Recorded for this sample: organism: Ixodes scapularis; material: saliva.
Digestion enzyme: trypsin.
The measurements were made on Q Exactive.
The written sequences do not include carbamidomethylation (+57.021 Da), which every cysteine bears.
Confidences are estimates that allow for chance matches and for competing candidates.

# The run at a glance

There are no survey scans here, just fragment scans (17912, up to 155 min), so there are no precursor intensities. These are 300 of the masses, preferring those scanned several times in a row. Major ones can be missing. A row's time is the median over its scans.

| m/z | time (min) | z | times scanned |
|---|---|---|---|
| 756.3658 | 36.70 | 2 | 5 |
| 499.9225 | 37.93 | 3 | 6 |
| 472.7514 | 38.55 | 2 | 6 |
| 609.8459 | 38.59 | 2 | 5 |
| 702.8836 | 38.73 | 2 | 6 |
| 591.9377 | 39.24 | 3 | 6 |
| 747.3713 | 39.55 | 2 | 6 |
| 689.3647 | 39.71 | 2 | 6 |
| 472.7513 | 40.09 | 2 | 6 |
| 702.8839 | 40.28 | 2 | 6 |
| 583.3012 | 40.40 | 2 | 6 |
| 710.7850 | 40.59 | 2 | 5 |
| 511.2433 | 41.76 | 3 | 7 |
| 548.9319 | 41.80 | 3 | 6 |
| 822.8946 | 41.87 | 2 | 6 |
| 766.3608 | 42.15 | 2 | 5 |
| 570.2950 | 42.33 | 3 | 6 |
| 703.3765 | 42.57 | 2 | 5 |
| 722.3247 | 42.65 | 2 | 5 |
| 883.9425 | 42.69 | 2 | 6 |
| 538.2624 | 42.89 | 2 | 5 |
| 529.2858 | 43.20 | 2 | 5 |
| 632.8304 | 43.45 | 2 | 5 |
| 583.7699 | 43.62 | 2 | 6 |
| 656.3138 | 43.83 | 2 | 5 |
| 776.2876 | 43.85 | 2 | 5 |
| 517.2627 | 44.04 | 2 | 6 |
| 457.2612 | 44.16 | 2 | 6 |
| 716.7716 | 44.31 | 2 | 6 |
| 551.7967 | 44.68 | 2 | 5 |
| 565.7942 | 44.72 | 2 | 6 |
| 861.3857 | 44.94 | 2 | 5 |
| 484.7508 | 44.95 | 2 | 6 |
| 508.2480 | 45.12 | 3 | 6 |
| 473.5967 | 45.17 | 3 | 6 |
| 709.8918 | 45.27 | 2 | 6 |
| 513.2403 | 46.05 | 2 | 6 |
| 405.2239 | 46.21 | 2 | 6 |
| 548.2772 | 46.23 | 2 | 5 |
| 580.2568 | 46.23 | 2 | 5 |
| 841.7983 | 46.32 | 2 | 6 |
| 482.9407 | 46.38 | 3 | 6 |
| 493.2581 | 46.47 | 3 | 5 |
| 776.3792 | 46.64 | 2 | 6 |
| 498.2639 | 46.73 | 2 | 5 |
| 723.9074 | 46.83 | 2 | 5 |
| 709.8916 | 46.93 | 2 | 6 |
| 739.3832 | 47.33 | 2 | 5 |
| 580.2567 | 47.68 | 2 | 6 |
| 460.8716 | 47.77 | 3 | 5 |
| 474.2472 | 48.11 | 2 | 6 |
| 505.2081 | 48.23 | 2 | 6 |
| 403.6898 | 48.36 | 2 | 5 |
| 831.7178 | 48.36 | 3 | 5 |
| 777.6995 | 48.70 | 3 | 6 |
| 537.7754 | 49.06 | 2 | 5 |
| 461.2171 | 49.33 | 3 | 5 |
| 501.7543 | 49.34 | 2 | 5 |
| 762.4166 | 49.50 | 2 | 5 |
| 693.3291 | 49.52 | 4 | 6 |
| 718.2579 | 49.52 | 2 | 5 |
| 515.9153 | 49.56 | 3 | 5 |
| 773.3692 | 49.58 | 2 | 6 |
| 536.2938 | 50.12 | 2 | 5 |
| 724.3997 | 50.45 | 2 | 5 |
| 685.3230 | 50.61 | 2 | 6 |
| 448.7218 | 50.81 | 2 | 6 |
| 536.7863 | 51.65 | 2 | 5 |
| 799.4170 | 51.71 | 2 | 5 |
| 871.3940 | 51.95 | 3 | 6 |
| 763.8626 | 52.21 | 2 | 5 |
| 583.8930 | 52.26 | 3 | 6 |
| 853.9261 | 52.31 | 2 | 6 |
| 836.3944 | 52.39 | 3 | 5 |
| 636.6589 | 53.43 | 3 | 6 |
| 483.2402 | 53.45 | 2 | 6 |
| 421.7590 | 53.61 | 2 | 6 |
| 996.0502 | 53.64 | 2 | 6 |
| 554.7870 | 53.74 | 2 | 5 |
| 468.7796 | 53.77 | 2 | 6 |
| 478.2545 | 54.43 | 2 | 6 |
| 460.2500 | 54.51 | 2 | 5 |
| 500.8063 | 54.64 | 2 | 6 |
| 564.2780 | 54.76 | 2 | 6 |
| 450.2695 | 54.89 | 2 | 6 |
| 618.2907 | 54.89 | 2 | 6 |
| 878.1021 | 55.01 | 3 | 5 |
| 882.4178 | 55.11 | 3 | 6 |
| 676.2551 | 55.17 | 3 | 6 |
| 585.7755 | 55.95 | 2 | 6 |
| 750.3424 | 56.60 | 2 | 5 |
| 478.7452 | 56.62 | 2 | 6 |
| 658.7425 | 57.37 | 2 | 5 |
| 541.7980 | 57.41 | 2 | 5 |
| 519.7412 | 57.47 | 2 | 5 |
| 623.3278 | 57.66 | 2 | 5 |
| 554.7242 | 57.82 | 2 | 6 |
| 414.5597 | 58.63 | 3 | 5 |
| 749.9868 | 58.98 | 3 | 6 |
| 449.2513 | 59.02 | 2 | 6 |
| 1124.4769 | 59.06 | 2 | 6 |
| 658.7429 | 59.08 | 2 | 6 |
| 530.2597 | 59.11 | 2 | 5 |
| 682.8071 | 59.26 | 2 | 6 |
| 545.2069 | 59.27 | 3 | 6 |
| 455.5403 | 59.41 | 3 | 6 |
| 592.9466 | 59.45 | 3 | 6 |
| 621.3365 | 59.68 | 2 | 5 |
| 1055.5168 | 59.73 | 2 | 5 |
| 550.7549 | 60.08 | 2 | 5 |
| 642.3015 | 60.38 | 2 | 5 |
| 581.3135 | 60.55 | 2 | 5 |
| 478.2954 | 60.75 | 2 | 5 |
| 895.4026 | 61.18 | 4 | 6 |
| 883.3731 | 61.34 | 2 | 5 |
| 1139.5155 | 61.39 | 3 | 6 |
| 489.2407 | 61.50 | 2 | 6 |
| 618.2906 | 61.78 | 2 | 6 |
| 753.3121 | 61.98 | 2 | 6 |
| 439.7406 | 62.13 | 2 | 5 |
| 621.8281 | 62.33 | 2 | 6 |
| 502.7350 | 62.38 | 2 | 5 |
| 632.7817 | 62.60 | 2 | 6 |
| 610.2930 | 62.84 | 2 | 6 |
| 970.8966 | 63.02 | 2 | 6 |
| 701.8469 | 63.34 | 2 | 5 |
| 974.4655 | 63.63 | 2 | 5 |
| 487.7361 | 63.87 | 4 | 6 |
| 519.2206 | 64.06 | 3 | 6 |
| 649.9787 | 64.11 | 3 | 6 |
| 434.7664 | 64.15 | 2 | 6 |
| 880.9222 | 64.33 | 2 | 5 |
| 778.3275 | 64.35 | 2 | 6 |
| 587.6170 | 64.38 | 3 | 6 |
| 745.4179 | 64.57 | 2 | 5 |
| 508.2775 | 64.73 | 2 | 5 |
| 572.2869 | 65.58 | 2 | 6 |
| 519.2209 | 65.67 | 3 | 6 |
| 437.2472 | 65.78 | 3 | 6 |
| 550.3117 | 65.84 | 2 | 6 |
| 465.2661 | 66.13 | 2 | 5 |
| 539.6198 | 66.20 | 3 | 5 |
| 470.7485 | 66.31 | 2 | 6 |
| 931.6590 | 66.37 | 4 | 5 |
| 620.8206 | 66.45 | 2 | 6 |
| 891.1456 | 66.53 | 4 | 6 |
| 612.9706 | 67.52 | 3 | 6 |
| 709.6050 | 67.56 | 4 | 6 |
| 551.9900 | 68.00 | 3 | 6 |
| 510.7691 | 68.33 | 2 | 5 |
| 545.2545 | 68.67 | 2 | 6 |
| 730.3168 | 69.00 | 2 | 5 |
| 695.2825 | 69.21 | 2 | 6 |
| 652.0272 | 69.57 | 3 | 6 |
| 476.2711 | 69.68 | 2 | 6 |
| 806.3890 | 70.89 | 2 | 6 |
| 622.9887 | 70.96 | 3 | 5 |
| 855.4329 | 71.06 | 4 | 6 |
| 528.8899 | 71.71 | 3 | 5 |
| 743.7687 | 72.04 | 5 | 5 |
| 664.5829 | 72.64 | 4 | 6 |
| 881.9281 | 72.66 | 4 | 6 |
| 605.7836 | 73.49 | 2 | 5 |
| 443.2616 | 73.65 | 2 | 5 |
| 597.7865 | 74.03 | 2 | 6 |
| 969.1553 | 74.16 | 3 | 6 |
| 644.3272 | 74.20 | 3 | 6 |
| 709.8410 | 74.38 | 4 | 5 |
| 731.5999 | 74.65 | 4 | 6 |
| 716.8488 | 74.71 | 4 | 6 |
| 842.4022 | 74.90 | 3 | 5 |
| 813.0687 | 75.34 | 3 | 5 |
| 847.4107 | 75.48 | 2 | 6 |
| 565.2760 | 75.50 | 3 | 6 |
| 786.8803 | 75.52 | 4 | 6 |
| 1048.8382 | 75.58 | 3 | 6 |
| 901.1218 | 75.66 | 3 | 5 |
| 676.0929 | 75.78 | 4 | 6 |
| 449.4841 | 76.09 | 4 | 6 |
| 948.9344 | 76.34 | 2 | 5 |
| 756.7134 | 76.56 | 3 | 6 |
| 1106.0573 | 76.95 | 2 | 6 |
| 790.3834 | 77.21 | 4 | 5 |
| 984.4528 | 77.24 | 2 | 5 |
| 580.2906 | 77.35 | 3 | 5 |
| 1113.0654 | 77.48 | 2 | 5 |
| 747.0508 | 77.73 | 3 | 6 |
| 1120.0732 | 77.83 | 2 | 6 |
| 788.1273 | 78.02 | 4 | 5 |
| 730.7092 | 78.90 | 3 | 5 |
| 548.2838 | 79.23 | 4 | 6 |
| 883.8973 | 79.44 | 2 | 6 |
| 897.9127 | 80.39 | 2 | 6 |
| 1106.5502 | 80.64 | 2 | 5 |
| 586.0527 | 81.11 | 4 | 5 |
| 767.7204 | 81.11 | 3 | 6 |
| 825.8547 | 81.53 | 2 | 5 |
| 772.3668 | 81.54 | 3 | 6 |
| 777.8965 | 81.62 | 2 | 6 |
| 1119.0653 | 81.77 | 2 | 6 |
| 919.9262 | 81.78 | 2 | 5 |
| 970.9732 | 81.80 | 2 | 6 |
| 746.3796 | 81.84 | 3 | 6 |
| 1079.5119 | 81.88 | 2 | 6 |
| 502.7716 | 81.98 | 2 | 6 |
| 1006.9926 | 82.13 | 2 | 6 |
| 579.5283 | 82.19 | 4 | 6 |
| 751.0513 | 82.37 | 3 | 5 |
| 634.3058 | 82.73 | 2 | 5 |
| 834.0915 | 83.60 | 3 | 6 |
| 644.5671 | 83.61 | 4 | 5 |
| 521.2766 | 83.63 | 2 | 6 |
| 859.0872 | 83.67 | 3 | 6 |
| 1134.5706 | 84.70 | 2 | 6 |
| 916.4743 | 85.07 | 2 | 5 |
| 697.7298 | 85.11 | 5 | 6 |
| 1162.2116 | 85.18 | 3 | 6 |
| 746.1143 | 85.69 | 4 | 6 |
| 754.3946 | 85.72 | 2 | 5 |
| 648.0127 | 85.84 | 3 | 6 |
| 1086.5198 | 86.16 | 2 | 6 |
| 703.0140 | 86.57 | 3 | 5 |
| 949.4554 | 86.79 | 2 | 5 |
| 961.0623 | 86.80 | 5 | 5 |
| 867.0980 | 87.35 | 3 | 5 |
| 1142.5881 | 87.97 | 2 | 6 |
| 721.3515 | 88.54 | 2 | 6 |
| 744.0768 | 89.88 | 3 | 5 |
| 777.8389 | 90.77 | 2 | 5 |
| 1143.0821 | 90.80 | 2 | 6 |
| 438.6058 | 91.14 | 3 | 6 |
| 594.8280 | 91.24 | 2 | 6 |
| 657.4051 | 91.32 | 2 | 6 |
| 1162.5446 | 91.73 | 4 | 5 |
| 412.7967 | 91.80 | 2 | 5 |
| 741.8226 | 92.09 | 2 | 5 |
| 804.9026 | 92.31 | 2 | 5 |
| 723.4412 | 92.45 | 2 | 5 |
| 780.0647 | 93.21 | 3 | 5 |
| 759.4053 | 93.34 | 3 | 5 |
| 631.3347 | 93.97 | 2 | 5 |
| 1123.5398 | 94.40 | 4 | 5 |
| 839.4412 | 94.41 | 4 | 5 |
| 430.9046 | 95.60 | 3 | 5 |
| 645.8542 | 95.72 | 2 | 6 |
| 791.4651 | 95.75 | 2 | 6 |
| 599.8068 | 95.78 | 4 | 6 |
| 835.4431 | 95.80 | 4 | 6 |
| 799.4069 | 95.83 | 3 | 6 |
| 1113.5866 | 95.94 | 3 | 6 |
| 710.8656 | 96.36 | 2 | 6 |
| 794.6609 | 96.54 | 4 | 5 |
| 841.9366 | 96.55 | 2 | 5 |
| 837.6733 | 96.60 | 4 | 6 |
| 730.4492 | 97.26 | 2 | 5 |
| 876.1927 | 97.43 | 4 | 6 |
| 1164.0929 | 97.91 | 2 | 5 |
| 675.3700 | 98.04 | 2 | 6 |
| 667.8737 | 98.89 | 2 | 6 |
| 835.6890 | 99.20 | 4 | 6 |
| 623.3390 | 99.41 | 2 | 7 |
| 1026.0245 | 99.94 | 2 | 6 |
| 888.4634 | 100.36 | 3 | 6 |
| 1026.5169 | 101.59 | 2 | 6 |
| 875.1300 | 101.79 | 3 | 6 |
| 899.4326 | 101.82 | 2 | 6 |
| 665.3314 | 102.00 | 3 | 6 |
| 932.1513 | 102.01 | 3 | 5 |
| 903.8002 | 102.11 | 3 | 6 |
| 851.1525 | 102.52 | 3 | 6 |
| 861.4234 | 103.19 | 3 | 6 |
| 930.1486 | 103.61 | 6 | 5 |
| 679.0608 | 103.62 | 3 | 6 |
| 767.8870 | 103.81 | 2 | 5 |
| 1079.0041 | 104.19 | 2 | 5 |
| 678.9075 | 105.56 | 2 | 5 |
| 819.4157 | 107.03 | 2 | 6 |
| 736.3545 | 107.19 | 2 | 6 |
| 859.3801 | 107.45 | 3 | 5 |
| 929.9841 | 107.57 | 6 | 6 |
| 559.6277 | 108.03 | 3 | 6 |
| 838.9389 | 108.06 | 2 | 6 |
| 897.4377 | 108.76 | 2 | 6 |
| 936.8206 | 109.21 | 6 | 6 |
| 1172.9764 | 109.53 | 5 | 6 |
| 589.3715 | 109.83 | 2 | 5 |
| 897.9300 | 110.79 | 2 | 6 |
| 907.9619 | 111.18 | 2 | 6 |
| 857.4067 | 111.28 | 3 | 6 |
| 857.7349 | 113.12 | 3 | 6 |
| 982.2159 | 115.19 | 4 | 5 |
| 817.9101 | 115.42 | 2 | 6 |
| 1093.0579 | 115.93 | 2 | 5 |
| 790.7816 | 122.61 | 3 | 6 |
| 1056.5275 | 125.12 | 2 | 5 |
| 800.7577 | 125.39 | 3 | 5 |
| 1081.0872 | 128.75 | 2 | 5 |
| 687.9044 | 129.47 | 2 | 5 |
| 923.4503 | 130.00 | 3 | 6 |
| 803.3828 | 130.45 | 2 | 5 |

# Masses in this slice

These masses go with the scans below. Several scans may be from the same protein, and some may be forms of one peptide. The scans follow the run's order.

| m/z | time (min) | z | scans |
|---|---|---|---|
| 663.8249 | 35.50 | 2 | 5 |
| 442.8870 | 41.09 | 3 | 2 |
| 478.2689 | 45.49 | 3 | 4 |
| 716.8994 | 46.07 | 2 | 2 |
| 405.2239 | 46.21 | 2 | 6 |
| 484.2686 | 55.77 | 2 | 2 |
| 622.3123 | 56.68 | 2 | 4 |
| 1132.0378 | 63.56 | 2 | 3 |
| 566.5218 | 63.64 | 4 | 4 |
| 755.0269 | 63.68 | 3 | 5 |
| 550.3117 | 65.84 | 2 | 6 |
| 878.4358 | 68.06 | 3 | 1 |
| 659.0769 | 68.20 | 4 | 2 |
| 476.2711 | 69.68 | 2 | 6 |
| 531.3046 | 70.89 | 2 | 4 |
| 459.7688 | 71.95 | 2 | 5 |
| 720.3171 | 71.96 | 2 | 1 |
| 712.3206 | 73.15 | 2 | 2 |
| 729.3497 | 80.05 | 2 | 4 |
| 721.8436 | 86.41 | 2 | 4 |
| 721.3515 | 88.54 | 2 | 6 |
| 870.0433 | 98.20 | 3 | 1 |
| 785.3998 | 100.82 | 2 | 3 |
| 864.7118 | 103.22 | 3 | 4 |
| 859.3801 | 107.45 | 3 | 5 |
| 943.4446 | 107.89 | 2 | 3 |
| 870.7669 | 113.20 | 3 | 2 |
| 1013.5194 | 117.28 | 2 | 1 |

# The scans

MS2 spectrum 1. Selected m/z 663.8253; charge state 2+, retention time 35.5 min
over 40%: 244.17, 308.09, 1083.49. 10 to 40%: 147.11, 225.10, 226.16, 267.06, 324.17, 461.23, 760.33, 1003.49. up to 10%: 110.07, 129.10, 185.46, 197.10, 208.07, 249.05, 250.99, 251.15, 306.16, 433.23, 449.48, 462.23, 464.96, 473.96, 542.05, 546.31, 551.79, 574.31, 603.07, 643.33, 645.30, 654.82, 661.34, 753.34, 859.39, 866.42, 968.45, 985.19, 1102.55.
Peptide candidates:
1) SHVHLSSGYDPK, probability 99%
Protein: Hemelipoglycoprotein, putative (IscW_ISCW021709, B7Q406)
Interpreted peaks:
ion	m/z
H immonium	110.07
y1-H2O+	129.10
y1+	147.11
a2+	197.10
b2+	225.10
y2-H2O+	226.16
y2+	244.17
internal-HL	251.15
b3-H2O+	306.16
b3+	324.17
a4+	433.23
b4+	461.23
a5+	546.31
y10++	551.79
b5+	574.31
b6-H2O+	643.33
precursor-H2O++	654.82
b6+	661.34
y7+	753.34
y8+	866.42
b9+	968.45
y9+	1003.49
b10+	1083.49
y10+	1102.55

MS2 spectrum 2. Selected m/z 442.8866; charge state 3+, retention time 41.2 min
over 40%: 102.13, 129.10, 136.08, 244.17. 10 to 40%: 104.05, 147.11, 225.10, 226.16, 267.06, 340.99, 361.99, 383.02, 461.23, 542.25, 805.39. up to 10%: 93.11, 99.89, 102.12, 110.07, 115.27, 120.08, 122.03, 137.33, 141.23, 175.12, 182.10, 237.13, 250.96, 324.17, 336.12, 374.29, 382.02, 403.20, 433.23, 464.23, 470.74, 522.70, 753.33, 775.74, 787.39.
Same neutral mass as scan 1, at another charge, but 6 min later. The peaks in common include that scan's b2+, b3+, b4+, y1+, y2+ and y7+.
Peptide candidates:
1) SHVHLSSGYDPK, probability 99%
Protein: Hemelipoglycoprotein, putative (IscW_ISCW021709, B7Q406)
Interpreted peaks:
ion	m/z
b2-H2O++	104.05
H immonium	110.07
y1-H2O+	129.10
Y immonium	136.08
y1+	147.11
b2+	225.10
y2-H2O+	226.16
internal-HV	237.13
y2+	244.17
b3+	324.17
internal-GYD	336.12
b8++	403.20
a4+	433.23
b4+	461.23
b10++	542.25
y7+	753.33
b8-H2O+	787.39
b8+	805.39

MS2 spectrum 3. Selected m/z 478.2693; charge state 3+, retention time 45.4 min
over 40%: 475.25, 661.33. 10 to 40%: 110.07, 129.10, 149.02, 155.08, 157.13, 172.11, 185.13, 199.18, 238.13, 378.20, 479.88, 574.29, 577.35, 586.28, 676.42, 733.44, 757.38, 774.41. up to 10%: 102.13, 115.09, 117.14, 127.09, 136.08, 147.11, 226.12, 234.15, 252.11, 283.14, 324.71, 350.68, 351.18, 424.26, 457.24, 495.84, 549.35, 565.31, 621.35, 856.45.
Peptide candidates:
1) LLNHVVGPQPGSSK, probability 99%
Protein: Hemelipoglycoprotein, putative (IscW_ISCW021709, B7Q406)
Interpreted peaks:
ion	m/z
H immonium	110.07
internal-GP-CO	127.09
y1-H2O+	129.10
y1+	147.11
internal-GP	155.08
a2+	199.18
internal-PQ	226.12
y2+	234.15
y5++	238.13
internal-NH	252.11
internal-GPQ	283.14
y7++	350.68
y4+	378.20
y5-H2O+	457.24
y5+	475.25
a5+	549.35
b5+	577.35
y6-NH3+	586.28
b6+	676.42
b7+	733.44
y8+	757.38
y9+	856.45

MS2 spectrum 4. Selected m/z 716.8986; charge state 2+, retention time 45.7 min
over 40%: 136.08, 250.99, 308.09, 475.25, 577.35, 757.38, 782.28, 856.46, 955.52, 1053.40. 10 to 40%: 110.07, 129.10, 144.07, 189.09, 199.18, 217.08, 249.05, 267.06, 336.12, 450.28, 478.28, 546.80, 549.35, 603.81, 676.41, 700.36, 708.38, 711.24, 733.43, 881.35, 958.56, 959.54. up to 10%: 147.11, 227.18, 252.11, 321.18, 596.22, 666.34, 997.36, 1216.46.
The same neutral mass as scan 3, in a different charge state and at about the same time. Shared peaks include that scan's b5+, b6+, b7+, y1+, y5+, y8+ and y9+.
Peptide candidates:
1) LLNHVVGPQPGSSK, probability 99%
Protein: Hemelipoglycoprotein, putative (IscW_ISCW021709, B7Q406)
Interpreted peaks:
ion	m/z
H immonium	110.07
y1-H2O+	129.10
y1+	147.11
a2+	199.18
b2+	227.18
internal-NH	252.11
y3+	321.18
a4+	450.28
y5+	475.25
b4+	478.28
y11++	546.80
a5+	549.35
b5+	577.35
y12++	603.81
b6+	676.41
y7+	700.36
precursor-NH3++	708.38
b7+	733.43
y8+	757.38
y9+	856.46
y10+	955.52
b9+	958.56

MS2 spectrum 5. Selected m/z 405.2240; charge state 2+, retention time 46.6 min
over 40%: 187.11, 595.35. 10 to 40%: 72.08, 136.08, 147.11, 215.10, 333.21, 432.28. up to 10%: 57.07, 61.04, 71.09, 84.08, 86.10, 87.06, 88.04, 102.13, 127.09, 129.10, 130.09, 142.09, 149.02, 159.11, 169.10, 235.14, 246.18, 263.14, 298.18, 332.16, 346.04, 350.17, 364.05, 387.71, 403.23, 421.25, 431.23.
Peptide candidates:
1) DVYVSVK, probability 99%
Protein: Hemelipoglycoprotein, putative (IscW_ISCW021709, B7Q406)
Interpreted peaks:
ion	m/z
V immonium	72.08
K-NH3 immonium	84.08
a1+	88.04
y1-H2O+	129.10
y1-NH3+	130.09
Y immonium	136.08
y1+	147.11
a2+	187.11
b2+	215.10
internal-VY-CO	235.14
y2+	246.18
internal-VY	263.14
y5++	298.18
y3+	333.21
a3+	350.17
y4+	432.28
y5+	595.35

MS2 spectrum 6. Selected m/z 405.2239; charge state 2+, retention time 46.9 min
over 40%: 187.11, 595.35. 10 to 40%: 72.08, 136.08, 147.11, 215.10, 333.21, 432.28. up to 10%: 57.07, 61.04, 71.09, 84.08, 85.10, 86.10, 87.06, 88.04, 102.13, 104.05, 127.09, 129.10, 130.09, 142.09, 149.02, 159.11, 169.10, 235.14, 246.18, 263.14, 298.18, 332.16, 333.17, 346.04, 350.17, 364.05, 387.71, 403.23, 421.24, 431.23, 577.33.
The same precursor as scan 5 and at about the same time. The peaks in common include that scan's b2+, y1+, y2+, y3+, y4+, y5+ and y5++.
Peptide candidates:
1) DVYVSVK, probability 99%
Protein: Hemelipoglycoprotein, putative (IscW_ISCW021709, B7Q406)
Interpreted peaks:
ion	m/z
V immonium	72.08
K-NH3 immonium	84.08
a1+	88.04
y1-H2O+	129.10
y1-NH3+	130.09
Y immonium	136.08
y1+	147.11
a2+	187.11
b2+	215.10
internal-VY-CO	235.14
y2+	246.18
internal-VY	263.14
y5++	298.18
y3+	333.21
a3+	350.17
y4+	432.28
y5-H2O+	577.33
y5+	595.35

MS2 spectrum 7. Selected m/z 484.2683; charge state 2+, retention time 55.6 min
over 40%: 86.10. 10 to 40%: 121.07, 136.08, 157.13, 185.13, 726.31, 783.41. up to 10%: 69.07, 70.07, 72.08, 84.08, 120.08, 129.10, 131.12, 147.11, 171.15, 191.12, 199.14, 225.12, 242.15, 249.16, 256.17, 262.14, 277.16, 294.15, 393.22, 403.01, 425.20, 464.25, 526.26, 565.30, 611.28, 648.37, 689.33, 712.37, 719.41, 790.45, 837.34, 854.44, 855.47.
Peptide candidates:
1) IAAFTAVM(ox)K, probability 99%
Protein: Hemelipoglycoprotein, putative (IscW_ISCW021709, B7Q406)
Interpreted peaks:
ion	m/z
V immonium	72.08
K-NH3 immonium	84.08
L/I immonium	86.10
F immonium	120.08
y1-H2O+	129.10
y1+	147.11
a2+	157.13
b2+	185.13
b3+	256.17
y2+	294.15
y3+	393.22
y4+	464.25
y5+	565.30
y6-CH4SO+	648.37
y6+	712.37
y7-CH4SO+	719.41
y7+	783.41
y8-CH4SO+	790.45

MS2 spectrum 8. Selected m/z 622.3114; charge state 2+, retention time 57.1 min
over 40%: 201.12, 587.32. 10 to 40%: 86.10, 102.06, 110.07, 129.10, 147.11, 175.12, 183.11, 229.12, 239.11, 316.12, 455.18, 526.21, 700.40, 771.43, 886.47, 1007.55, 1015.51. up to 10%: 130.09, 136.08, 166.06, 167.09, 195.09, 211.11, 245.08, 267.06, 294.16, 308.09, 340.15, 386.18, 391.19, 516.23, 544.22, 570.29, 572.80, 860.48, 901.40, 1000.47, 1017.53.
Peptide candidates:
1) EVEDALPVTDR, probability 99%
Protein: Hemelipoglycoprotein, putative (IscW_ISCW021709, B7Q406)
Interpreted peaks:
ion	m/z
L/I immonium	86.10
a1+	102.06
y1+	175.12
a2+	201.12
b2-H2O+	211.11
b2+	229.12
internal-ED	245.08
y5++	294.16
internal-EDA	316.12
b3-H2O+	340.15
y3+	391.19
b4-H2O+	455.18
a5+	516.23
b5-H2O+	526.21
b5+	544.22
y5-NH3+	570.29
y5+	587.32
y6+	700.40
y7+	771.43
y8+	886.47
y9+	1015.51

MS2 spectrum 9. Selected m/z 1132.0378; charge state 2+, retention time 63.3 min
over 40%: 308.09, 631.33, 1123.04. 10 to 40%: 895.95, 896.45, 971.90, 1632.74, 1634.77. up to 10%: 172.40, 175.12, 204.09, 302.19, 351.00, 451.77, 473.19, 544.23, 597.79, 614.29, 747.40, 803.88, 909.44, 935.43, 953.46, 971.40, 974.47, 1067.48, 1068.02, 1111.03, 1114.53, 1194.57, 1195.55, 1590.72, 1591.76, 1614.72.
Against scan 8, the neutral mass is about 1019.45 Da heavier. Recurring here: that scan's b5+ and y1+. Shifted by that mass, divided by the ion's charge: scan 8's y5++ to 803.88 (y13++ here).
Peptide candidates:
1) EVEDALPVTDREYDHVYGR, probability 90%
Protein: Hemelipoglycoprotein, putative (IscW_ISCW021709, B7Q406)
Interpreted peaks:
ion	m/z
y1+	175.12
b4+	473.19
b5+	544.23
y9++	597.79
y5-NH3+	614.29
y5+	631.33
y13++	803.88
y15++	895.95
y15++ 13C	896.45
y7+	909.44
y16++	953.46
precursor-H2O++	1123.04
y9+	1194.57
b14-H2O+	1614.72
b14+	1632.74

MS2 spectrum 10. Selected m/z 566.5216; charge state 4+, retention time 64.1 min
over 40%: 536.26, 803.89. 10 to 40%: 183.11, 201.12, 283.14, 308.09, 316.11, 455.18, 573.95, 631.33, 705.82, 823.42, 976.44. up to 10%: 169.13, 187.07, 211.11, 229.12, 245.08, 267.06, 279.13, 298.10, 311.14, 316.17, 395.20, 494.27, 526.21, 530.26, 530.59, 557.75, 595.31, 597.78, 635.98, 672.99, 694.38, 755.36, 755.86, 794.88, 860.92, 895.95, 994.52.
The same neutral mass as scan 9, at another charge. The peaks in common include that scan's y5+, y9++, y13++ and y15++.
Peptide candidates:
1) EVEDALPVTDREYDHVYGR, probability 99%
Protein: Hemelipoglycoprotein, putative (IscW_ISCW021709, B7Q406)
Interpreted peaks:
ion	m/z
internal-DA	187.07
a2+	201.12
b2-H2O+	211.11
b2+	229.12
internal-ED	245.08
internal-EDA-H2O	298.10
internal-EDA	316.11
y5++	316.17
y3+	395.20
b4-H2O+	455.18
y4+	494.27
b5-H2O+	526.21
y13+++	536.26
y14+++	573.95
y9++	597.78
y5+	631.33
y16+++	635.98
y11++	705.82
y12++	755.36
y12++ 13C	755.86
y13-H2O++	794.88
y13++	803.89
y15++	895.95

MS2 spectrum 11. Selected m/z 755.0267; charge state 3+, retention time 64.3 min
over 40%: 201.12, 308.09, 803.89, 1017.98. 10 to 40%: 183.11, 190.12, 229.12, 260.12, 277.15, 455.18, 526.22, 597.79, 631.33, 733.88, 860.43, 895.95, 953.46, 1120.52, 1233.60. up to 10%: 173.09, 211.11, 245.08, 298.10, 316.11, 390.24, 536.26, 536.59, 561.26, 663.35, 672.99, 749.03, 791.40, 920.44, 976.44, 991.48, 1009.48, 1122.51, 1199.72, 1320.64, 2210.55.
The same neutral mass as scan 10, in a different charge state and at about the same time. The peaks in common include scan 10's b2+, y5+, y9++, y13++ and y15++.
Peptide candidates:
1) EVEDALPVTDREYDHVYGR, probability 90%
Protein: Hemelipoglycoprotein, putative (IscW_ISCW021709, B7Q406)
Interpreted peaks:
ion	m/z
a2+	201.12
b2-H2O+	211.11
b2+	229.12
internal-ED	245.08
internal-EDA-H2O	298.10
internal-EDA	316.11
b4-H2O+	455.18
b5-H2O+	526.22
y9++	597.79
y5+	631.33
precursor-H2O+++	749.03
y13++	803.89
y14++	860.43
y15++	895.95
y16++	953.46
y17-NH3++	1009.48
y17++	1017.98

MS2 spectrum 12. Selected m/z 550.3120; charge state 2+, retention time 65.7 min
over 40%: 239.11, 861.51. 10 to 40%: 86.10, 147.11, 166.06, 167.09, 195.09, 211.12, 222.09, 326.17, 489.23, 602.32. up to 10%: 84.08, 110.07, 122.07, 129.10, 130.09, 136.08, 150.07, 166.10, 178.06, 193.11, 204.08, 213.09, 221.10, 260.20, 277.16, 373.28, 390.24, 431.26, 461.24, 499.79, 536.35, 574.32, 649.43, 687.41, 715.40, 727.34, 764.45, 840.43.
Peptide candidates:
1) THPDLYLLK, probability 99%
Protein: Hemelipoglycoprotein, putative (IscW_ISCW021709, B7Q406)
Interpreted peaks:
ion	m/z
K-NH3 immonium	84.08
L/I immonium	86.10
H immonium	110.07
y1-H2O+	129.10
y1-NH3+	130.09
Y immonium	136.08
y1+	147.11
a2+	211.12
internal-PD	213.09
b2-H2O+	221.10
b2+	239.11
y2+	260.20
internal-LY	277.16
internal-PDL	326.17
y3+	373.28
internal-LYL	390.24
y7++	431.26
internal-PDLY	489.23
y8++	499.79
y4+	536.35
internal-PDLYL	602.32
y5+	649.43
internal-PDLYLL	715.40
b6+	727.34
y6+	764.45
b7+	840.43
y7+	861.51

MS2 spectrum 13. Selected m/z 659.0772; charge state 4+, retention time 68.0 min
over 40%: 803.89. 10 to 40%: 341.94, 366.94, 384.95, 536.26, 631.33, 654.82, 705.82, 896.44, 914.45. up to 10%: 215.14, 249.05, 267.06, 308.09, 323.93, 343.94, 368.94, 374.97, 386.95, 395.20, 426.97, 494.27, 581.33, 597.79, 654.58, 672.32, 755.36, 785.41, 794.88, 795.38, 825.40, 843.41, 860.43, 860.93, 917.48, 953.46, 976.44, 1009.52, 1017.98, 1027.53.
Peptide candidates:
1) ELKEVEDALPVTDREYDHVYGR, probability 50%
2) EIKEVEDALPVTDREYDHVYGR, probability 50%
The sequence fits with Ile and with Leu.
Protein: Hemelipoglycoprotein, putative (IscW_ISCW021709, B7Q406)
Interpreted peaks (top candidate):
ion	m/z
a2+	215.14
y3+	395.20
y4+	494.27
y13+++	536.26
b5-H2O+	581.33
y9++	597.79
y5+	631.33
precursor-H2O++++	654.58
precursor-NH3++++	654.82
y11++	705.82
y12++	755.36
y13-H2O++	794.88
y13-NH3++	795.38
y13++	803.89
b7-H2O+	825.40
b7+	843.41
y14++	860.43
y14++ 13C	860.93
b8-H2O+	896.44
b8+	914.45
y16++	953.46
b9-H2O+	1009.52
y17++	1017.98
b9+	1027.53

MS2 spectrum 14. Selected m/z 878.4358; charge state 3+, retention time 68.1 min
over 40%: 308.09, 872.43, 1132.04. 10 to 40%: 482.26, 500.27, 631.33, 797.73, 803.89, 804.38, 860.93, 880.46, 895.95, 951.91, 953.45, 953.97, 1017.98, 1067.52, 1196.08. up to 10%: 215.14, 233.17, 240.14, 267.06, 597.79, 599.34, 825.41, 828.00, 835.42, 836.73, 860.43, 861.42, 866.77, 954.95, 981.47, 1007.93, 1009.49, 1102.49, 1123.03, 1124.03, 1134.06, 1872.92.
Peptide candidates:
1) ELKEVEDALPVTDREYDHVYGR, probability 45%
2) EIKEVEDALPVTDREYDHVYGR, probability 45%
The sequence fits with Ile and with Leu.
Protein: Hemelipoglycoprotein, putative (IscW_ISCW021709, B7Q406)
Interpreted peaks (top candidate):
ion	m/z
a2+	215.14
b4-H2O+	482.26
b4+	500.27
y9++	597.79
b5+	599.34
y5+	631.33
y20+++	797.73
y13++	803.89
y13++ 13C	804.38
b7-H2O+	825.41
y21+++	835.42
y14++	860.43
y14++ 13C	860.93
precursor-H2O+++	872.43
y15++	895.95
y17++	1017.98
y18++	1067.52
y19-H2O++	1123.03
y19++	1132.04
y20++	1196.08

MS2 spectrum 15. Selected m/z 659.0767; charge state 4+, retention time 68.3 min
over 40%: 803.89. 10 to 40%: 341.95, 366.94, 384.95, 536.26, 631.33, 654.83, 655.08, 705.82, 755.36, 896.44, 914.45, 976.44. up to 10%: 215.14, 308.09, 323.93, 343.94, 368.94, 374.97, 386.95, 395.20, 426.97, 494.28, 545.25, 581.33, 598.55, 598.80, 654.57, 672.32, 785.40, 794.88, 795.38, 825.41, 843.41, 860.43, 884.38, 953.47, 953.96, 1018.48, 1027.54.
Peptide candidates:
1) ELKEVEDALPVTDREYDHVYGR, probability 45%
2) EIKEVEDALPVTDREYDHVYGR, probability 45%
The sequence fits with Ile and with Leu.
Protein: Hemelipoglycoprotein, putative (IscW_ISCW021709, B7Q406)
Interpreted peaks (top candidate):
ion	m/z
a2+	215.14
y3+	395.20
y4+	494.28
y13+++	536.26
b5-H2O+	581.33
y20++++	598.55
y20++++ 13C	598.80
y5+	631.33
precursor-H2O++++	654.57
precursor-NH3++++	654.83
precursor-NH3++++ 13C	655.08
y11++	705.82
y12++	755.36
y13-H2O++	794.88
y13-NH3++	795.38
y13++	803.89
b7-H2O+	825.41
b7+	843.41
y14++	860.43
b8-H2O+	896.44
b8+	914.45
y16++	953.47
b9+	1027.54

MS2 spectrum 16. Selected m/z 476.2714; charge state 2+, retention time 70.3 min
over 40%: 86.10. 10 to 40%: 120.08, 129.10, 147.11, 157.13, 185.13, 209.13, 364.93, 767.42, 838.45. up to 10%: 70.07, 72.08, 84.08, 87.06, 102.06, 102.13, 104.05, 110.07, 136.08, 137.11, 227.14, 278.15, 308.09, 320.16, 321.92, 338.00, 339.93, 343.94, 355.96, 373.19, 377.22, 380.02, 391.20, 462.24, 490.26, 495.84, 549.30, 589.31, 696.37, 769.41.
Against scan 7, this peptide measures about 15.99 Da lighter. Recurring here: scan 7's b2+ and y1+. Shifted by that mass: scan 7's y2+ to 278.15, y3+ to 377.22, y6+ to 696.37, y7+ to 767.42.
Peptide candidates:
1) IAAFTAVMK, probability 99%
Protein: Hemelipoglycoprotein, putative (IscW_ISCW021709, B7Q406)
Interpreted peaks:
ion	m/z
V immonium	72.08
K-NH3 immonium	84.08
L/I immonium	86.10
M immonium	104.05
F immonium	120.08
y1-H2O+	129.10
y1+	147.11
a2+	157.13
b2+	185.13
y2+	278.15
internal-AFT	320.16
y3+	377.22
internal-AAFT	391.20
y6+	696.37
y7+	767.42
y8+	838.45

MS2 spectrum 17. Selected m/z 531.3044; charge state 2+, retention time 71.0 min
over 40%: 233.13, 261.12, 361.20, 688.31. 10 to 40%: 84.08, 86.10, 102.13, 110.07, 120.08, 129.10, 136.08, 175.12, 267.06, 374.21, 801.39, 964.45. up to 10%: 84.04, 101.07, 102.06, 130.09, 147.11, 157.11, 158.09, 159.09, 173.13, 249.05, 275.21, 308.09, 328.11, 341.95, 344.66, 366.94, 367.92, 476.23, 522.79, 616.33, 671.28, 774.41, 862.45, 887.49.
Peptide candidates:
1) RAAAFWALR, probability 30%
Protein: Hemelipoglycoprotein, putative (IscW_ISCW021709, B7Q406), if the peptide is right
Interpreted peaks:
ion	m/z
L/I immonium	86.10
F immonium	120.08
y1-H2O+	157.11
y1-NH3+	158.09
W immonium	159.09
y1+	175.12
precursor-NH3++	522.79
b7+	774.41
b8+	887.49

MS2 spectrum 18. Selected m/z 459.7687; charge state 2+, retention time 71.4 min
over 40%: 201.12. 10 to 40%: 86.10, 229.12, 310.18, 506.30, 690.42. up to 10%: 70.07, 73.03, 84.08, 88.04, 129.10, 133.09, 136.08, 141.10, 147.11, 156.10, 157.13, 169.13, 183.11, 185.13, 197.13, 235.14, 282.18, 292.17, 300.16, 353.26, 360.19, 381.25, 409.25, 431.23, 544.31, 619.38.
Peptide candidates:
1) DIALPVYK, probability 99%
Protein: Hemelipoglycoprotein, putative (IscW_ISCW021709, B7Q406)
Interpreted peaks:
ion	m/z
P immonium	70.07
K-NH3 immonium	84.08
L/I immonium	86.10
a1+	88.04
y1-H2O+	129.10
Y immonium	136.08
y1+	147.11
internal-IA-CO	157.13
internal-PV-CO	169.13
internal-IA	185.13
internal-PV	197.13
a2+	201.12
b2+	229.12
internal-ALP	282.18
y2-H2O+	292.17
b3+	300.16
y2+	310.18
internal-PVY	360.19
internal-ALPV	381.25
y3+	409.25
y4+	506.30
y5+	619.38
y6+	690.42

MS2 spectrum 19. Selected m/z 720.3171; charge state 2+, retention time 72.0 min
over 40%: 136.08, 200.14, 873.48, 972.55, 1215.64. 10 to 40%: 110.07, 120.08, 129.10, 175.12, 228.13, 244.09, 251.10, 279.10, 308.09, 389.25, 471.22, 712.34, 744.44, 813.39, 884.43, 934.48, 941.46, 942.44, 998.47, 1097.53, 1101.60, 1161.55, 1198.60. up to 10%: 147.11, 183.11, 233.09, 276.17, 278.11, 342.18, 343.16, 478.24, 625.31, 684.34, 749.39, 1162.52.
Peptide candidates:
1) YDYGGATSFGM(ox)VR, probability 99%
Protein: Hemelipoglycoprotein, putative (IscW_ISCW021709, B7Q406)
Interpreted peaks:
ion	m/z
F immonium	120.08
Y immonium	136.08
y1+	175.12
a2+	251.10
internal-YGG	278.11
b2+	279.10
y9++	471.22
y4+	478.24
y5+	625.31
y6+	712.34
y7-CH4SO+	749.39
y7+	813.39
y8+	884.43
y10-CH4SO+	934.48
y9+	941.46
y10+	998.47
y11+	1161.55

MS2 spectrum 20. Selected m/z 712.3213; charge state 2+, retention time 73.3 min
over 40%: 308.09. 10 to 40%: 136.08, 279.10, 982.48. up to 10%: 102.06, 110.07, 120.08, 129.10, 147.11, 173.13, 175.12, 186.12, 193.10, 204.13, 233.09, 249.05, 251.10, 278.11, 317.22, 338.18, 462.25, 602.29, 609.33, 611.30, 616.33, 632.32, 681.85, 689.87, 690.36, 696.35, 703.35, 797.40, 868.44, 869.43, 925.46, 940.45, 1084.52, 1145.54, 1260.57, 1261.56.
Relative to scan 19, the neutral mass is about 15.99 Da lighter. Recurring here: scan 19's b2+ and y1+. Shifted by that mass: scan 19's y4+ to 462.25, y6+ to 696.35, y7+ to 797.40, y8+ to 868.44, y9+ to 925.46.
Peptide candidates:
1) YDYGGATSFGMVR, probability 99%
Protein: Hemelipoglycoprotein, putative (IscW_ISCW021709, B7Q406)
Interpreted peaks:
ion	m/z
F immonium	120.08
Y immonium	136.08
y1+	175.12
a2+	251.10
internal-YGG	278.11
b2+	279.10
y4+	462.25
y6+	696.35
y7+	797.40
y8+	868.44
y9+	925.46
y10+	982.48
y11+	1145.54
y12+	1260.57

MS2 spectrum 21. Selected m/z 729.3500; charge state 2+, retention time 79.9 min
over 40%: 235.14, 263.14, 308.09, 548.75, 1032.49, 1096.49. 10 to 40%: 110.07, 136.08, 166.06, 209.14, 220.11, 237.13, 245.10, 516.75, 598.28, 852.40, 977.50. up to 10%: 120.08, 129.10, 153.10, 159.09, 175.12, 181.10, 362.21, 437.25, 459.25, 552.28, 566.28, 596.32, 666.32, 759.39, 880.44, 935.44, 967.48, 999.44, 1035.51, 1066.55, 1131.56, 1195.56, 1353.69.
Peptide candidates:
1) YVVPM(ox)WNDVYR, probability 99%
Protein: Hemelipoglycoprotein, putative (IscW_ISCW021709, B7Q406)
Interpreted peaks:
ion	m/z
Y immonium	136.08
W immonium	159.09
y1+	175.12
a2+	235.14
internal-PM(ox)	245.10
b2+	263.14
b3+	362.21
y3+	437.25
y8-CH4SO++	516.75
y8++	548.75
y4+	552.28
y9-CH4SO++	566.28
y9++	598.28
y5+	666.32
y6+	852.40
y7-CH4SO+	935.44
y7+	999.44
y8-CH4SO+	1032.49
y8+	1096.49
y9-CH4SO+	1131.56
y9+	1195.56

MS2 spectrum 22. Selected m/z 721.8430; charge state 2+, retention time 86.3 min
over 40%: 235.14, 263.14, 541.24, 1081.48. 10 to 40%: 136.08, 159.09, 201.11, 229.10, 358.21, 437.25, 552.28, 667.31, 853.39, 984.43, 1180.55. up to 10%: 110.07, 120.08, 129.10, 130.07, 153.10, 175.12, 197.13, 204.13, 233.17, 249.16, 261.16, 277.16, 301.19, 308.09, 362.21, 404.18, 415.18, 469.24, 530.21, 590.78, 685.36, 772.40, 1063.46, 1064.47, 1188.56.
Against scan 21, this peptide measures about 15.01 Da lighter. Recurring here: scan 21's b2+, b3+, y1+, y3+ and y4+. Shifted by that mass, divided by the ion's charge: that scan's y7+ to 984.43, y8+ to 1081.48, y8++ to 541.24, y9+ to 1180.55, y9++ to 590.78.
Peptide candidates:
1) YVVPMWN(deam)DVYR, probability 99%
Protein: Hemelipoglycoprotein, putative (IscW_ISCW021709, B7Q406)
Interpreted peaks:
ion	m/z
Y immonium	136.08
W immonium	159.09
y1+	175.12
internal-VP	197.13
internal-PM-CO	201.11
internal-PM	229.10
a2+	235.14
b2+	263.14
b3+	362.21
internal-PMW	415.18
y3+	437.25
internal-PMWN(deam)	530.21
y8++	541.24
y4+	552.28
y9++	590.78
y5+	667.31
y6+	853.39
y7+	984.43
y8-H2O+	1063.46
y8-H2O+ 13C	1064.47
y8+	1081.48
y9+	1180.55

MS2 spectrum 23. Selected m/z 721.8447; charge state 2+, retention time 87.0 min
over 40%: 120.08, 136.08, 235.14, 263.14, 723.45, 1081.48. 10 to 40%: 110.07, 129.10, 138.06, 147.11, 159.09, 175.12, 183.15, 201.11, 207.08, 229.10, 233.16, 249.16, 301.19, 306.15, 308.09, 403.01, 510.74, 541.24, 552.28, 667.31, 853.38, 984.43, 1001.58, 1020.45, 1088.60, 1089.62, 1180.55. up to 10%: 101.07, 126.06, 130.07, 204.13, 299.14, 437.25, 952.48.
Same precursor as scan 22. The peaks in common include scan 22's y3+, y4+, y5+, y6+, y7+, y8+, y8++ and y9+.
Peptide candidates:
1) YVVPMWN(deam)DVYR, probability 99%
Protein: Hemelipoglycoprotein, putative (IscW_ISCW021709, B7Q406)
Interpreted peaks:
ion	m/z
Y immonium	136.08
W immonium	159.09
y1+	175.12
internal-PM-CO	201.11
internal-PM	229.10
a2+	235.14
b2+	263.14
y3+	437.25
y8++	541.24
y4+	552.28
y5+	667.31
y6+	853.38
y7+	984.43
y8+	1081.48
y9+	1180.55

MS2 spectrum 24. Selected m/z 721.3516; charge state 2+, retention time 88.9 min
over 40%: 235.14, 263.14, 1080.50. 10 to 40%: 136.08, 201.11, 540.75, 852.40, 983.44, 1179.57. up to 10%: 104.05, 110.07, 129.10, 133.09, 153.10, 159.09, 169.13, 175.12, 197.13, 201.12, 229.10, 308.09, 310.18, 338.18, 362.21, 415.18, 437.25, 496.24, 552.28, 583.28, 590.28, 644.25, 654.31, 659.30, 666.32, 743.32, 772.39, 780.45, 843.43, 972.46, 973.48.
Relative to scan 22, this peptide measures about 0.98 Da lighter. Recurring here: that scan's b2+, b3+, y1+, y3+ and y4+. Shifted by that mass, divided by the ion's charge: scan 22's y5+ to 666.32, y6+ to 852.40, y7+ to 983.44, y8+ to 1080.50, y8++ to 540.75.
Peptide candidates:
1) YVVPMWNDVYR, probability 99%
Protein: Hemelipoglycoprotein, putative (IscW_ISCW021709, B7Q406)
Interpreted peaks:
ion	m/z
M immonium	104.05
Y immonium	136.08
W immonium	159.09
internal-VP-CO	169.13
y1+	175.12
internal-VP	197.13
internal-PM-CO	201.11
internal-PM	229.10
a2+	235.14
b2+	263.14
y2+	338.18
b3+	362.21
internal-PMW	415.18
y3+	437.25
y8++	540.75
y4+	552.28
y9++	590.28
internal-PMWND	644.25
y5+	666.32
internal-PMWNDV	743.32
y6+	852.40
y7+	983.44
y8+	1080.50
y9+	1179.57

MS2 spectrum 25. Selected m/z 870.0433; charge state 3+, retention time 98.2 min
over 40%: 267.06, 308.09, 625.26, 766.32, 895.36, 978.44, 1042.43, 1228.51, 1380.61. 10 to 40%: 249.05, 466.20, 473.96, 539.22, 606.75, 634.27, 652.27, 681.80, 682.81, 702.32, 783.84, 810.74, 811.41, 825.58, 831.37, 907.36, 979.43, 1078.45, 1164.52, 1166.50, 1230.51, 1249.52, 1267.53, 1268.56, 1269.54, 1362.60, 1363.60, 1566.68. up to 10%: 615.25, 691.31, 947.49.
Peptide candidates:
1) DYM(ox)SGHSLSTATLWFENWGM(ox)DK, probability 85%
Protein: Hemelipoglycoprotein, putative (IscW_ISCW021709, B7Q406)
Interpreted peaks:
ion	m/z
y4+	466.20
b10-H2O++	539.22
b12-H2O++	625.26
b12++	634.27
y5+	652.27
b13-H2O++	681.80
y6-CH4SO+	702.32
y6+	766.32
b14++	783.84
y7+	895.36
b8+	907.36
y8+	1042.43
y9-CH4SO+	1164.52
b11+	1166.50
y9+	1228.51
b12-H2O+	1249.52
b12+	1267.53
b13-H2O+	1362.60
b13-H2O+ 13C	1363.60
b13+	1380.61
b14+	1566.68

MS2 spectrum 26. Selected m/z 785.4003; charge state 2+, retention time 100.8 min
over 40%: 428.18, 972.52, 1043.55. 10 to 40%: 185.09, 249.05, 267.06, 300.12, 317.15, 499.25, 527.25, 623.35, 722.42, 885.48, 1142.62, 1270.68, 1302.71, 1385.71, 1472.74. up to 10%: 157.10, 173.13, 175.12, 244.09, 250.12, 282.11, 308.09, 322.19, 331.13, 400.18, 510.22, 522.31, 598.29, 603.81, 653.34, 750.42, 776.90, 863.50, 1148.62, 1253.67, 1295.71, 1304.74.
Peptide candidates:
1) PSDQVASYVTSLFR, probability 99%
Protein: Hemelipoglycoprotein, putative (IscW_ISCW021709, B7Q406)
Interpreted peaks:
ion	m/z
a2+	157.10
y1+	175.12
b2+	185.09
internal-DQ	244.09
b3-H2O+	282.11
b3+	300.12
y2+	322.19
internal-SDQ	331.13
a4+	400.18
b4+	428.18
a5+	499.25
b5-NH3+	510.22
y4+	522.31
b5+	527.25
b6+	598.29
y5+	623.35
y6+	722.42
y7+	885.48
y8+	972.52
y9+	1043.55
y10+	1142.62
y11-NH3+	1253.67
y11+	1270.68
y12+	1385.71
y13+	1472.74

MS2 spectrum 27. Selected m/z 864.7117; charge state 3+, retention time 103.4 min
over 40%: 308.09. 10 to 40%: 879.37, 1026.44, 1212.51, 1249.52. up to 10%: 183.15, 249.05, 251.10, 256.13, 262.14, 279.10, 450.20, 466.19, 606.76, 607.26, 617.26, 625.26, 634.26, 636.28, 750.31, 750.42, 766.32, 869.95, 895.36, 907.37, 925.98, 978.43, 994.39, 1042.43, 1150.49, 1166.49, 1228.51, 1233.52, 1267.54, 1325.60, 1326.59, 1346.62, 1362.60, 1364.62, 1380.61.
Relative to scan 25, the neutral mass is about 15.99 Da lighter. The peaks in common include that scan's b8+, b11+, b12+, b12++ and b13+. Moved by the same mass: scan 25's y4+ to 450.20, y5+ to 636.28, y7+ to 879.37, y8+ to 1026.44, y9+ to 1212.51.
Peptide candidates:
1) DYM(ox)SGHSLSTATLWFENWGMDK, probability 98%
Protein: Hemelipoglycoprotein, putative (IscW_ISCW021709, B7Q406)
Interpreted peaks:
ion	m/z
a2+	251.10
y2+	262.14
b2+	279.10
y4+	450.20
y9++	606.76
y9++ 13C	607.26
b12-H2O++	625.26
b12++	634.26
y5+	636.28
y7+	879.37
b8+	907.37
b9+	994.39
y8+	1026.44
b11+	1166.49
y9+	1212.51
b12-H2O+	1249.52
b12+	1267.54
y10+	1325.60
b13-H2O+	1362.60
b13+	1380.61

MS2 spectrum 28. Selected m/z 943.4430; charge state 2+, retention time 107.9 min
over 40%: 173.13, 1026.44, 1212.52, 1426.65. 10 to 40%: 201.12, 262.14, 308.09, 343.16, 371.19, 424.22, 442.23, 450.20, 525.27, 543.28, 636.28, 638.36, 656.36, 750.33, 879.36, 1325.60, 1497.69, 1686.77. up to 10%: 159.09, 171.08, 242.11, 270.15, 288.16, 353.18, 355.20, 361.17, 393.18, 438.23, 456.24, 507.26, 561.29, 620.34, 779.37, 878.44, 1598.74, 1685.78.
Relative to scan 27, this peptide measures about 706.24 Da lighter. Shared peaks include scan 27's y2+, y4+, y5+, y7+, y8+, y9+ and y10+. Shifted by that mass: that scan's b8+ to 201.12 (b2+ here), b9+ to 288.16 (b3+ here), b12+ to 561.29 (b6+ here).
Peptide candidates:
1) SLSTATLWFENWGMDK, probability 99%
Protein: Hemelipoglycoprotein, putative (IscW_ISCW021709, B7Q406)
Interpreted peaks:
ion	m/z
W immonium	159.09
a2+	173.13
b2+	201.12
y2+	262.14
b3-H2O+	270.15
b3+	288.16
internal-STAT	361.17
b4-H2O+	371.19
y3+	393.18
b5-H2O+	442.23
y4+	450.20
b6-H2O+	543.28
b6+	561.29
y5+	636.28
b7-H2O+	656.36
y6+	750.33
y7+	879.36
y8+	1026.44
y9+	1212.52
y10+	1325.60
y11+	1426.65
y12+	1497.69
y13+	1598.74

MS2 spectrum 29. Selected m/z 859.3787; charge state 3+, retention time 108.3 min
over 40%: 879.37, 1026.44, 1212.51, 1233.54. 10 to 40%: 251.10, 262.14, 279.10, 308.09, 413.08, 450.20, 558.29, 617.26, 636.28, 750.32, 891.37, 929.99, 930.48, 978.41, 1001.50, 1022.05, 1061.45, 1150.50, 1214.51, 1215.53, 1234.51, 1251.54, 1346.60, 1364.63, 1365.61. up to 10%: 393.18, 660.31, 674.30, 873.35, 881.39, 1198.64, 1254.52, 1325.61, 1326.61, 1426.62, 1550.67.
Against scan 27, this peptide measures about 16.00 Da lighter. Recurring here: that scan's b2+, y2+, y4+, y5+, y7+, y8+, y9+ and y10+. Moved by the same mass: scan 27's b8+ to 891.37, b9+ to 978.41, b11+ to 1150.50, b12+ to 1251.54, b13+ to 1364.63.
Peptide candidates:
1) DYMSGHSLSTATLWFENWGMDK, probability 99%
Protein: Hemelipoglycoprotein, putative (IscW_ISCW021709, B7Q406)
Interpreted peaks:
ion	m/z
a2+	251.10
y2+	262.14
b2+	279.10
y3+	393.18
y4+	450.20
b12-H2O++	617.26
y5+	636.28
y6+	750.32
b8-H2O+	873.35
y7+	879.37
b8+	891.37
b9+	978.41
y8+	1026.44
b10-H2O+	1061.45
b11+	1150.50
y9+	1212.51
b21++	1215.53
b12-H2O+	1233.54
b12+	1251.54
y10+	1325.61
y10+ 13C	1326.61
b13-H2O+	1346.60
b13+	1364.63
y11+	1426.62
b14+	1550.67

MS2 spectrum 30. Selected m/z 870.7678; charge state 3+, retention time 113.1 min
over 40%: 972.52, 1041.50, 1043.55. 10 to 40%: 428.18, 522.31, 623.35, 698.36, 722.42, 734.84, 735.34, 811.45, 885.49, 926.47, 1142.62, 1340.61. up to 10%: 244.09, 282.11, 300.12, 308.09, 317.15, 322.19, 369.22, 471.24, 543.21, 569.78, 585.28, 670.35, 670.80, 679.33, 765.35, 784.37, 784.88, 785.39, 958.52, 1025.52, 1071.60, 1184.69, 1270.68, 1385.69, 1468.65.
Compared with scan 26, this peptide measures about 1040.50 Da heavier. The peaks in common include that scan's y5+, y6+, y7+, y8+, y9+, y10+, y11+ and y12+. Moved by the same mass: scan 26's b3+ to 1340.61 (b12+ here), b4+ to 1468.65 (b13+ here).
Peptide candidates:
1) YIGHNIIDDPSDQVASYVTSLFR, probability 99%
Protein: Hemelipoglycoprotein, putative (IscW_ISCW021709, B7Q406)
Interpreted peaks:
ion	m/z
internal-DQ	244.09
internal-DPS-H2O	282.11
internal-DPS	300.12
y2+	322.19
internal-PSDQ	428.18
b4+	471.24
y4+	522.31
b10++	569.78
b5+	585.28
y5+	623.35
b12++	670.80
b6+	698.36
y6+	722.42
b13++	734.84
b13++ 13C	735.34
b14++	784.37
b14++ 13C	784.88
y14++	785.39
b7+	811.45
y7+	885.49
b8+	926.47
y8+	972.52
b9+	1041.50
y9+	1043.55
y10+	1142.62
y11+	1270.68
b12+	1340.61
y12+	1385.69
b13+	1468.65

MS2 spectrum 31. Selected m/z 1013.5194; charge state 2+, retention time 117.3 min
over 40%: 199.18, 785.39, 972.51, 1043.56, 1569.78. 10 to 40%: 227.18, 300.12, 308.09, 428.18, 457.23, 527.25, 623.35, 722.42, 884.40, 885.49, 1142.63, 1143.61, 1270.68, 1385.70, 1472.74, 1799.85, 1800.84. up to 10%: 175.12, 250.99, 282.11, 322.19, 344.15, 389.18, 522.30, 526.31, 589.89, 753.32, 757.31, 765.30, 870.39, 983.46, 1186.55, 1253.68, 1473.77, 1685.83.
Against scan 26, the neutral mass is about 456.24 Da heavier. Shared peaks include that scan's y6+, y7+, y8+, y9+, y10+, y11+, y12+ and y13+. Moved by the same mass: that scan's b4+ to 884.40 (b8+ here).
Peptide candidates:
1) IIDDPSDQVASYVTSLFR, probability 90%
Protein: Hemelipoglycoprotein, putative (IscW_ISCW021709, B7Q406)
Interpreted peaks:
ion	m/z
y1+	175.12
a2+	199.18
b2+	227.18
internal-DPS-H2O	282.11
internal-DPS	300.12
y2+	322.19
internal-IDD	344.15
internal-PSDQ	428.18
b4+	457.23
y4+	522.30
internal-PSDQV	527.25
y5+	623.35
y6+	722.42
y14++	785.39
b8+	884.40
y7+	885.49
y8+	972.51
b9+	983.46
y9+	1043.56
y10+	1142.63
y11+	1270.68
y12+	1385.70
y13+	1472.74
y14+	1569.78
y16+	1799.85
y16+ 13C	1800.84

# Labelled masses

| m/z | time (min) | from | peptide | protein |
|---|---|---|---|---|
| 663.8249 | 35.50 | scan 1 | SHVHLSSGYDPK | Hemelipoglycoprotein, putative (B7Q406) |
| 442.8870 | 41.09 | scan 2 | SHVHLSSGYDPK | Hemelipoglycoprotein, putative (B7Q406) |
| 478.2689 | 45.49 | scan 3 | LLNHVVGPQPGSSK | Hemelipoglycoprotein, putative (B7Q406) |
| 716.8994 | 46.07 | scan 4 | LLNHVVGPQPGSSK | Hemelipoglycoprotein, putative (B7Q406) |
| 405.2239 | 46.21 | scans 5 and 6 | DVYVSVK | Hemelipoglycoprotein, putative (B7Q406) |
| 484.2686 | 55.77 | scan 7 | IAAFTAVM(ox)K | Hemelipoglycoprotein, putative (B7Q406) |
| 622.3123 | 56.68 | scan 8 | EVEDALPVTDR | Hemelipoglycoprotein, putative (B7Q406) |
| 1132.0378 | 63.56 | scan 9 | EVEDALPVTDREYDHVYGR | Hemelipoglycoprotein, putative (B7Q406) |
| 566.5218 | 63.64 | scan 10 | EVEDALPVTDREYDHVYGR | Hemelipoglycoprotein, putative (B7Q406) |
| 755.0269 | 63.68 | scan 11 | EVEDALPVTDREYDHVYGR | Hemelipoglycoprotein, putative (B7Q406) |
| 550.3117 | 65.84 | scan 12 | THPDLYLLK | Hemelipoglycoprotein, putative (B7Q406) |
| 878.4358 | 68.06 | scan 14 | ELKEVEDALPVTDREYDHVYGR (I or L uncertain) | Hemelipoglycoprotein, putative (B7Q406) |
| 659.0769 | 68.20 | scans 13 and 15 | ELKEVEDALPVTDREYDHVYGR (I or L uncertain) | Hemelipoglycoprotein, putative (B7Q406) |
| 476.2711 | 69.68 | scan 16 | IAAFTAVMK | Hemelipoglycoprotein, putative (B7Q406) |
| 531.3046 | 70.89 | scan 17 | RAAAFWALR (only a guess) | Hemelipoglycoprotein, putative (B7Q406), if the peptide is right |
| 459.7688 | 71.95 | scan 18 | DIALPVYK | Hemelipoglycoprotein, putative (B7Q406) |
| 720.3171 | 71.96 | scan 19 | YDYGGATSFGM(ox)VR | Hemelipoglycoprotein, putative (B7Q406) |
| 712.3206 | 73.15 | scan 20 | YDYGGATSFGMVR | Hemelipoglycoprotein, putative (B7Q406) |
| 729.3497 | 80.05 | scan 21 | YVVPM(ox)WNDVYR | Hemelipoglycoprotein, putative (B7Q406) |
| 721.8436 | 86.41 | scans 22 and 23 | YVVPMWN(deam)DVYR | Hemelipoglycoprotein, putative (B7Q406) |
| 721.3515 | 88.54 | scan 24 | YVVPMWNDVYR | Hemelipoglycoprotein, putative (B7Q406) |
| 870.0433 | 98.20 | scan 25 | DYM(ox)SGHSLSTATLWFENWGM(ox)DK | Hemelipoglycoprotein, putative (B7Q406) |
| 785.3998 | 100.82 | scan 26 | PSDQVASYVTSLFR | Hemelipoglycoprotein, putative (B7Q406) |
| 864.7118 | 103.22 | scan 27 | DYM(ox)SGHSLSTATLWFENWGMDK | Hemelipoglycoprotein, putative (B7Q406) |
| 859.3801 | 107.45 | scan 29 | DYMSGHSLSTATLWFENWGMDK | Hemelipoglycoprotein, putative (B7Q406) |
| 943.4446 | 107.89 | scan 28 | SLSTATLWFENWGMDK | Hemelipoglycoprotein, putative (B7Q406) |
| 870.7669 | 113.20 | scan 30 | YIGHNIIDDPSDQVASYVTSLFR | Hemelipoglycoprotein, putative (B7Q406) |
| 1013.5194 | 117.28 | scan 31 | IIDDPSDQVASYVTSLFR | Hemelipoglycoprotein, putative (B7Q406) |

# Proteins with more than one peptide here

- Scans 1, 2, 3, 4, 5, 6, 7, 8, 9, 10, 11, 12, 13, 14, 15, 16, 18, 19, 20, 21, 22, 23, 24, 25, 26, 27, 28, 29, 30 and 31: 16 peptides of Hemelipoglycoprotein, putative (IscW_ISCW021709, B7Q406). These scans cover residues 562-569, 579-619, 638-648, 658-682, 691-733 and 752-773 of its 1556 residues. Scan 17 may belong here too.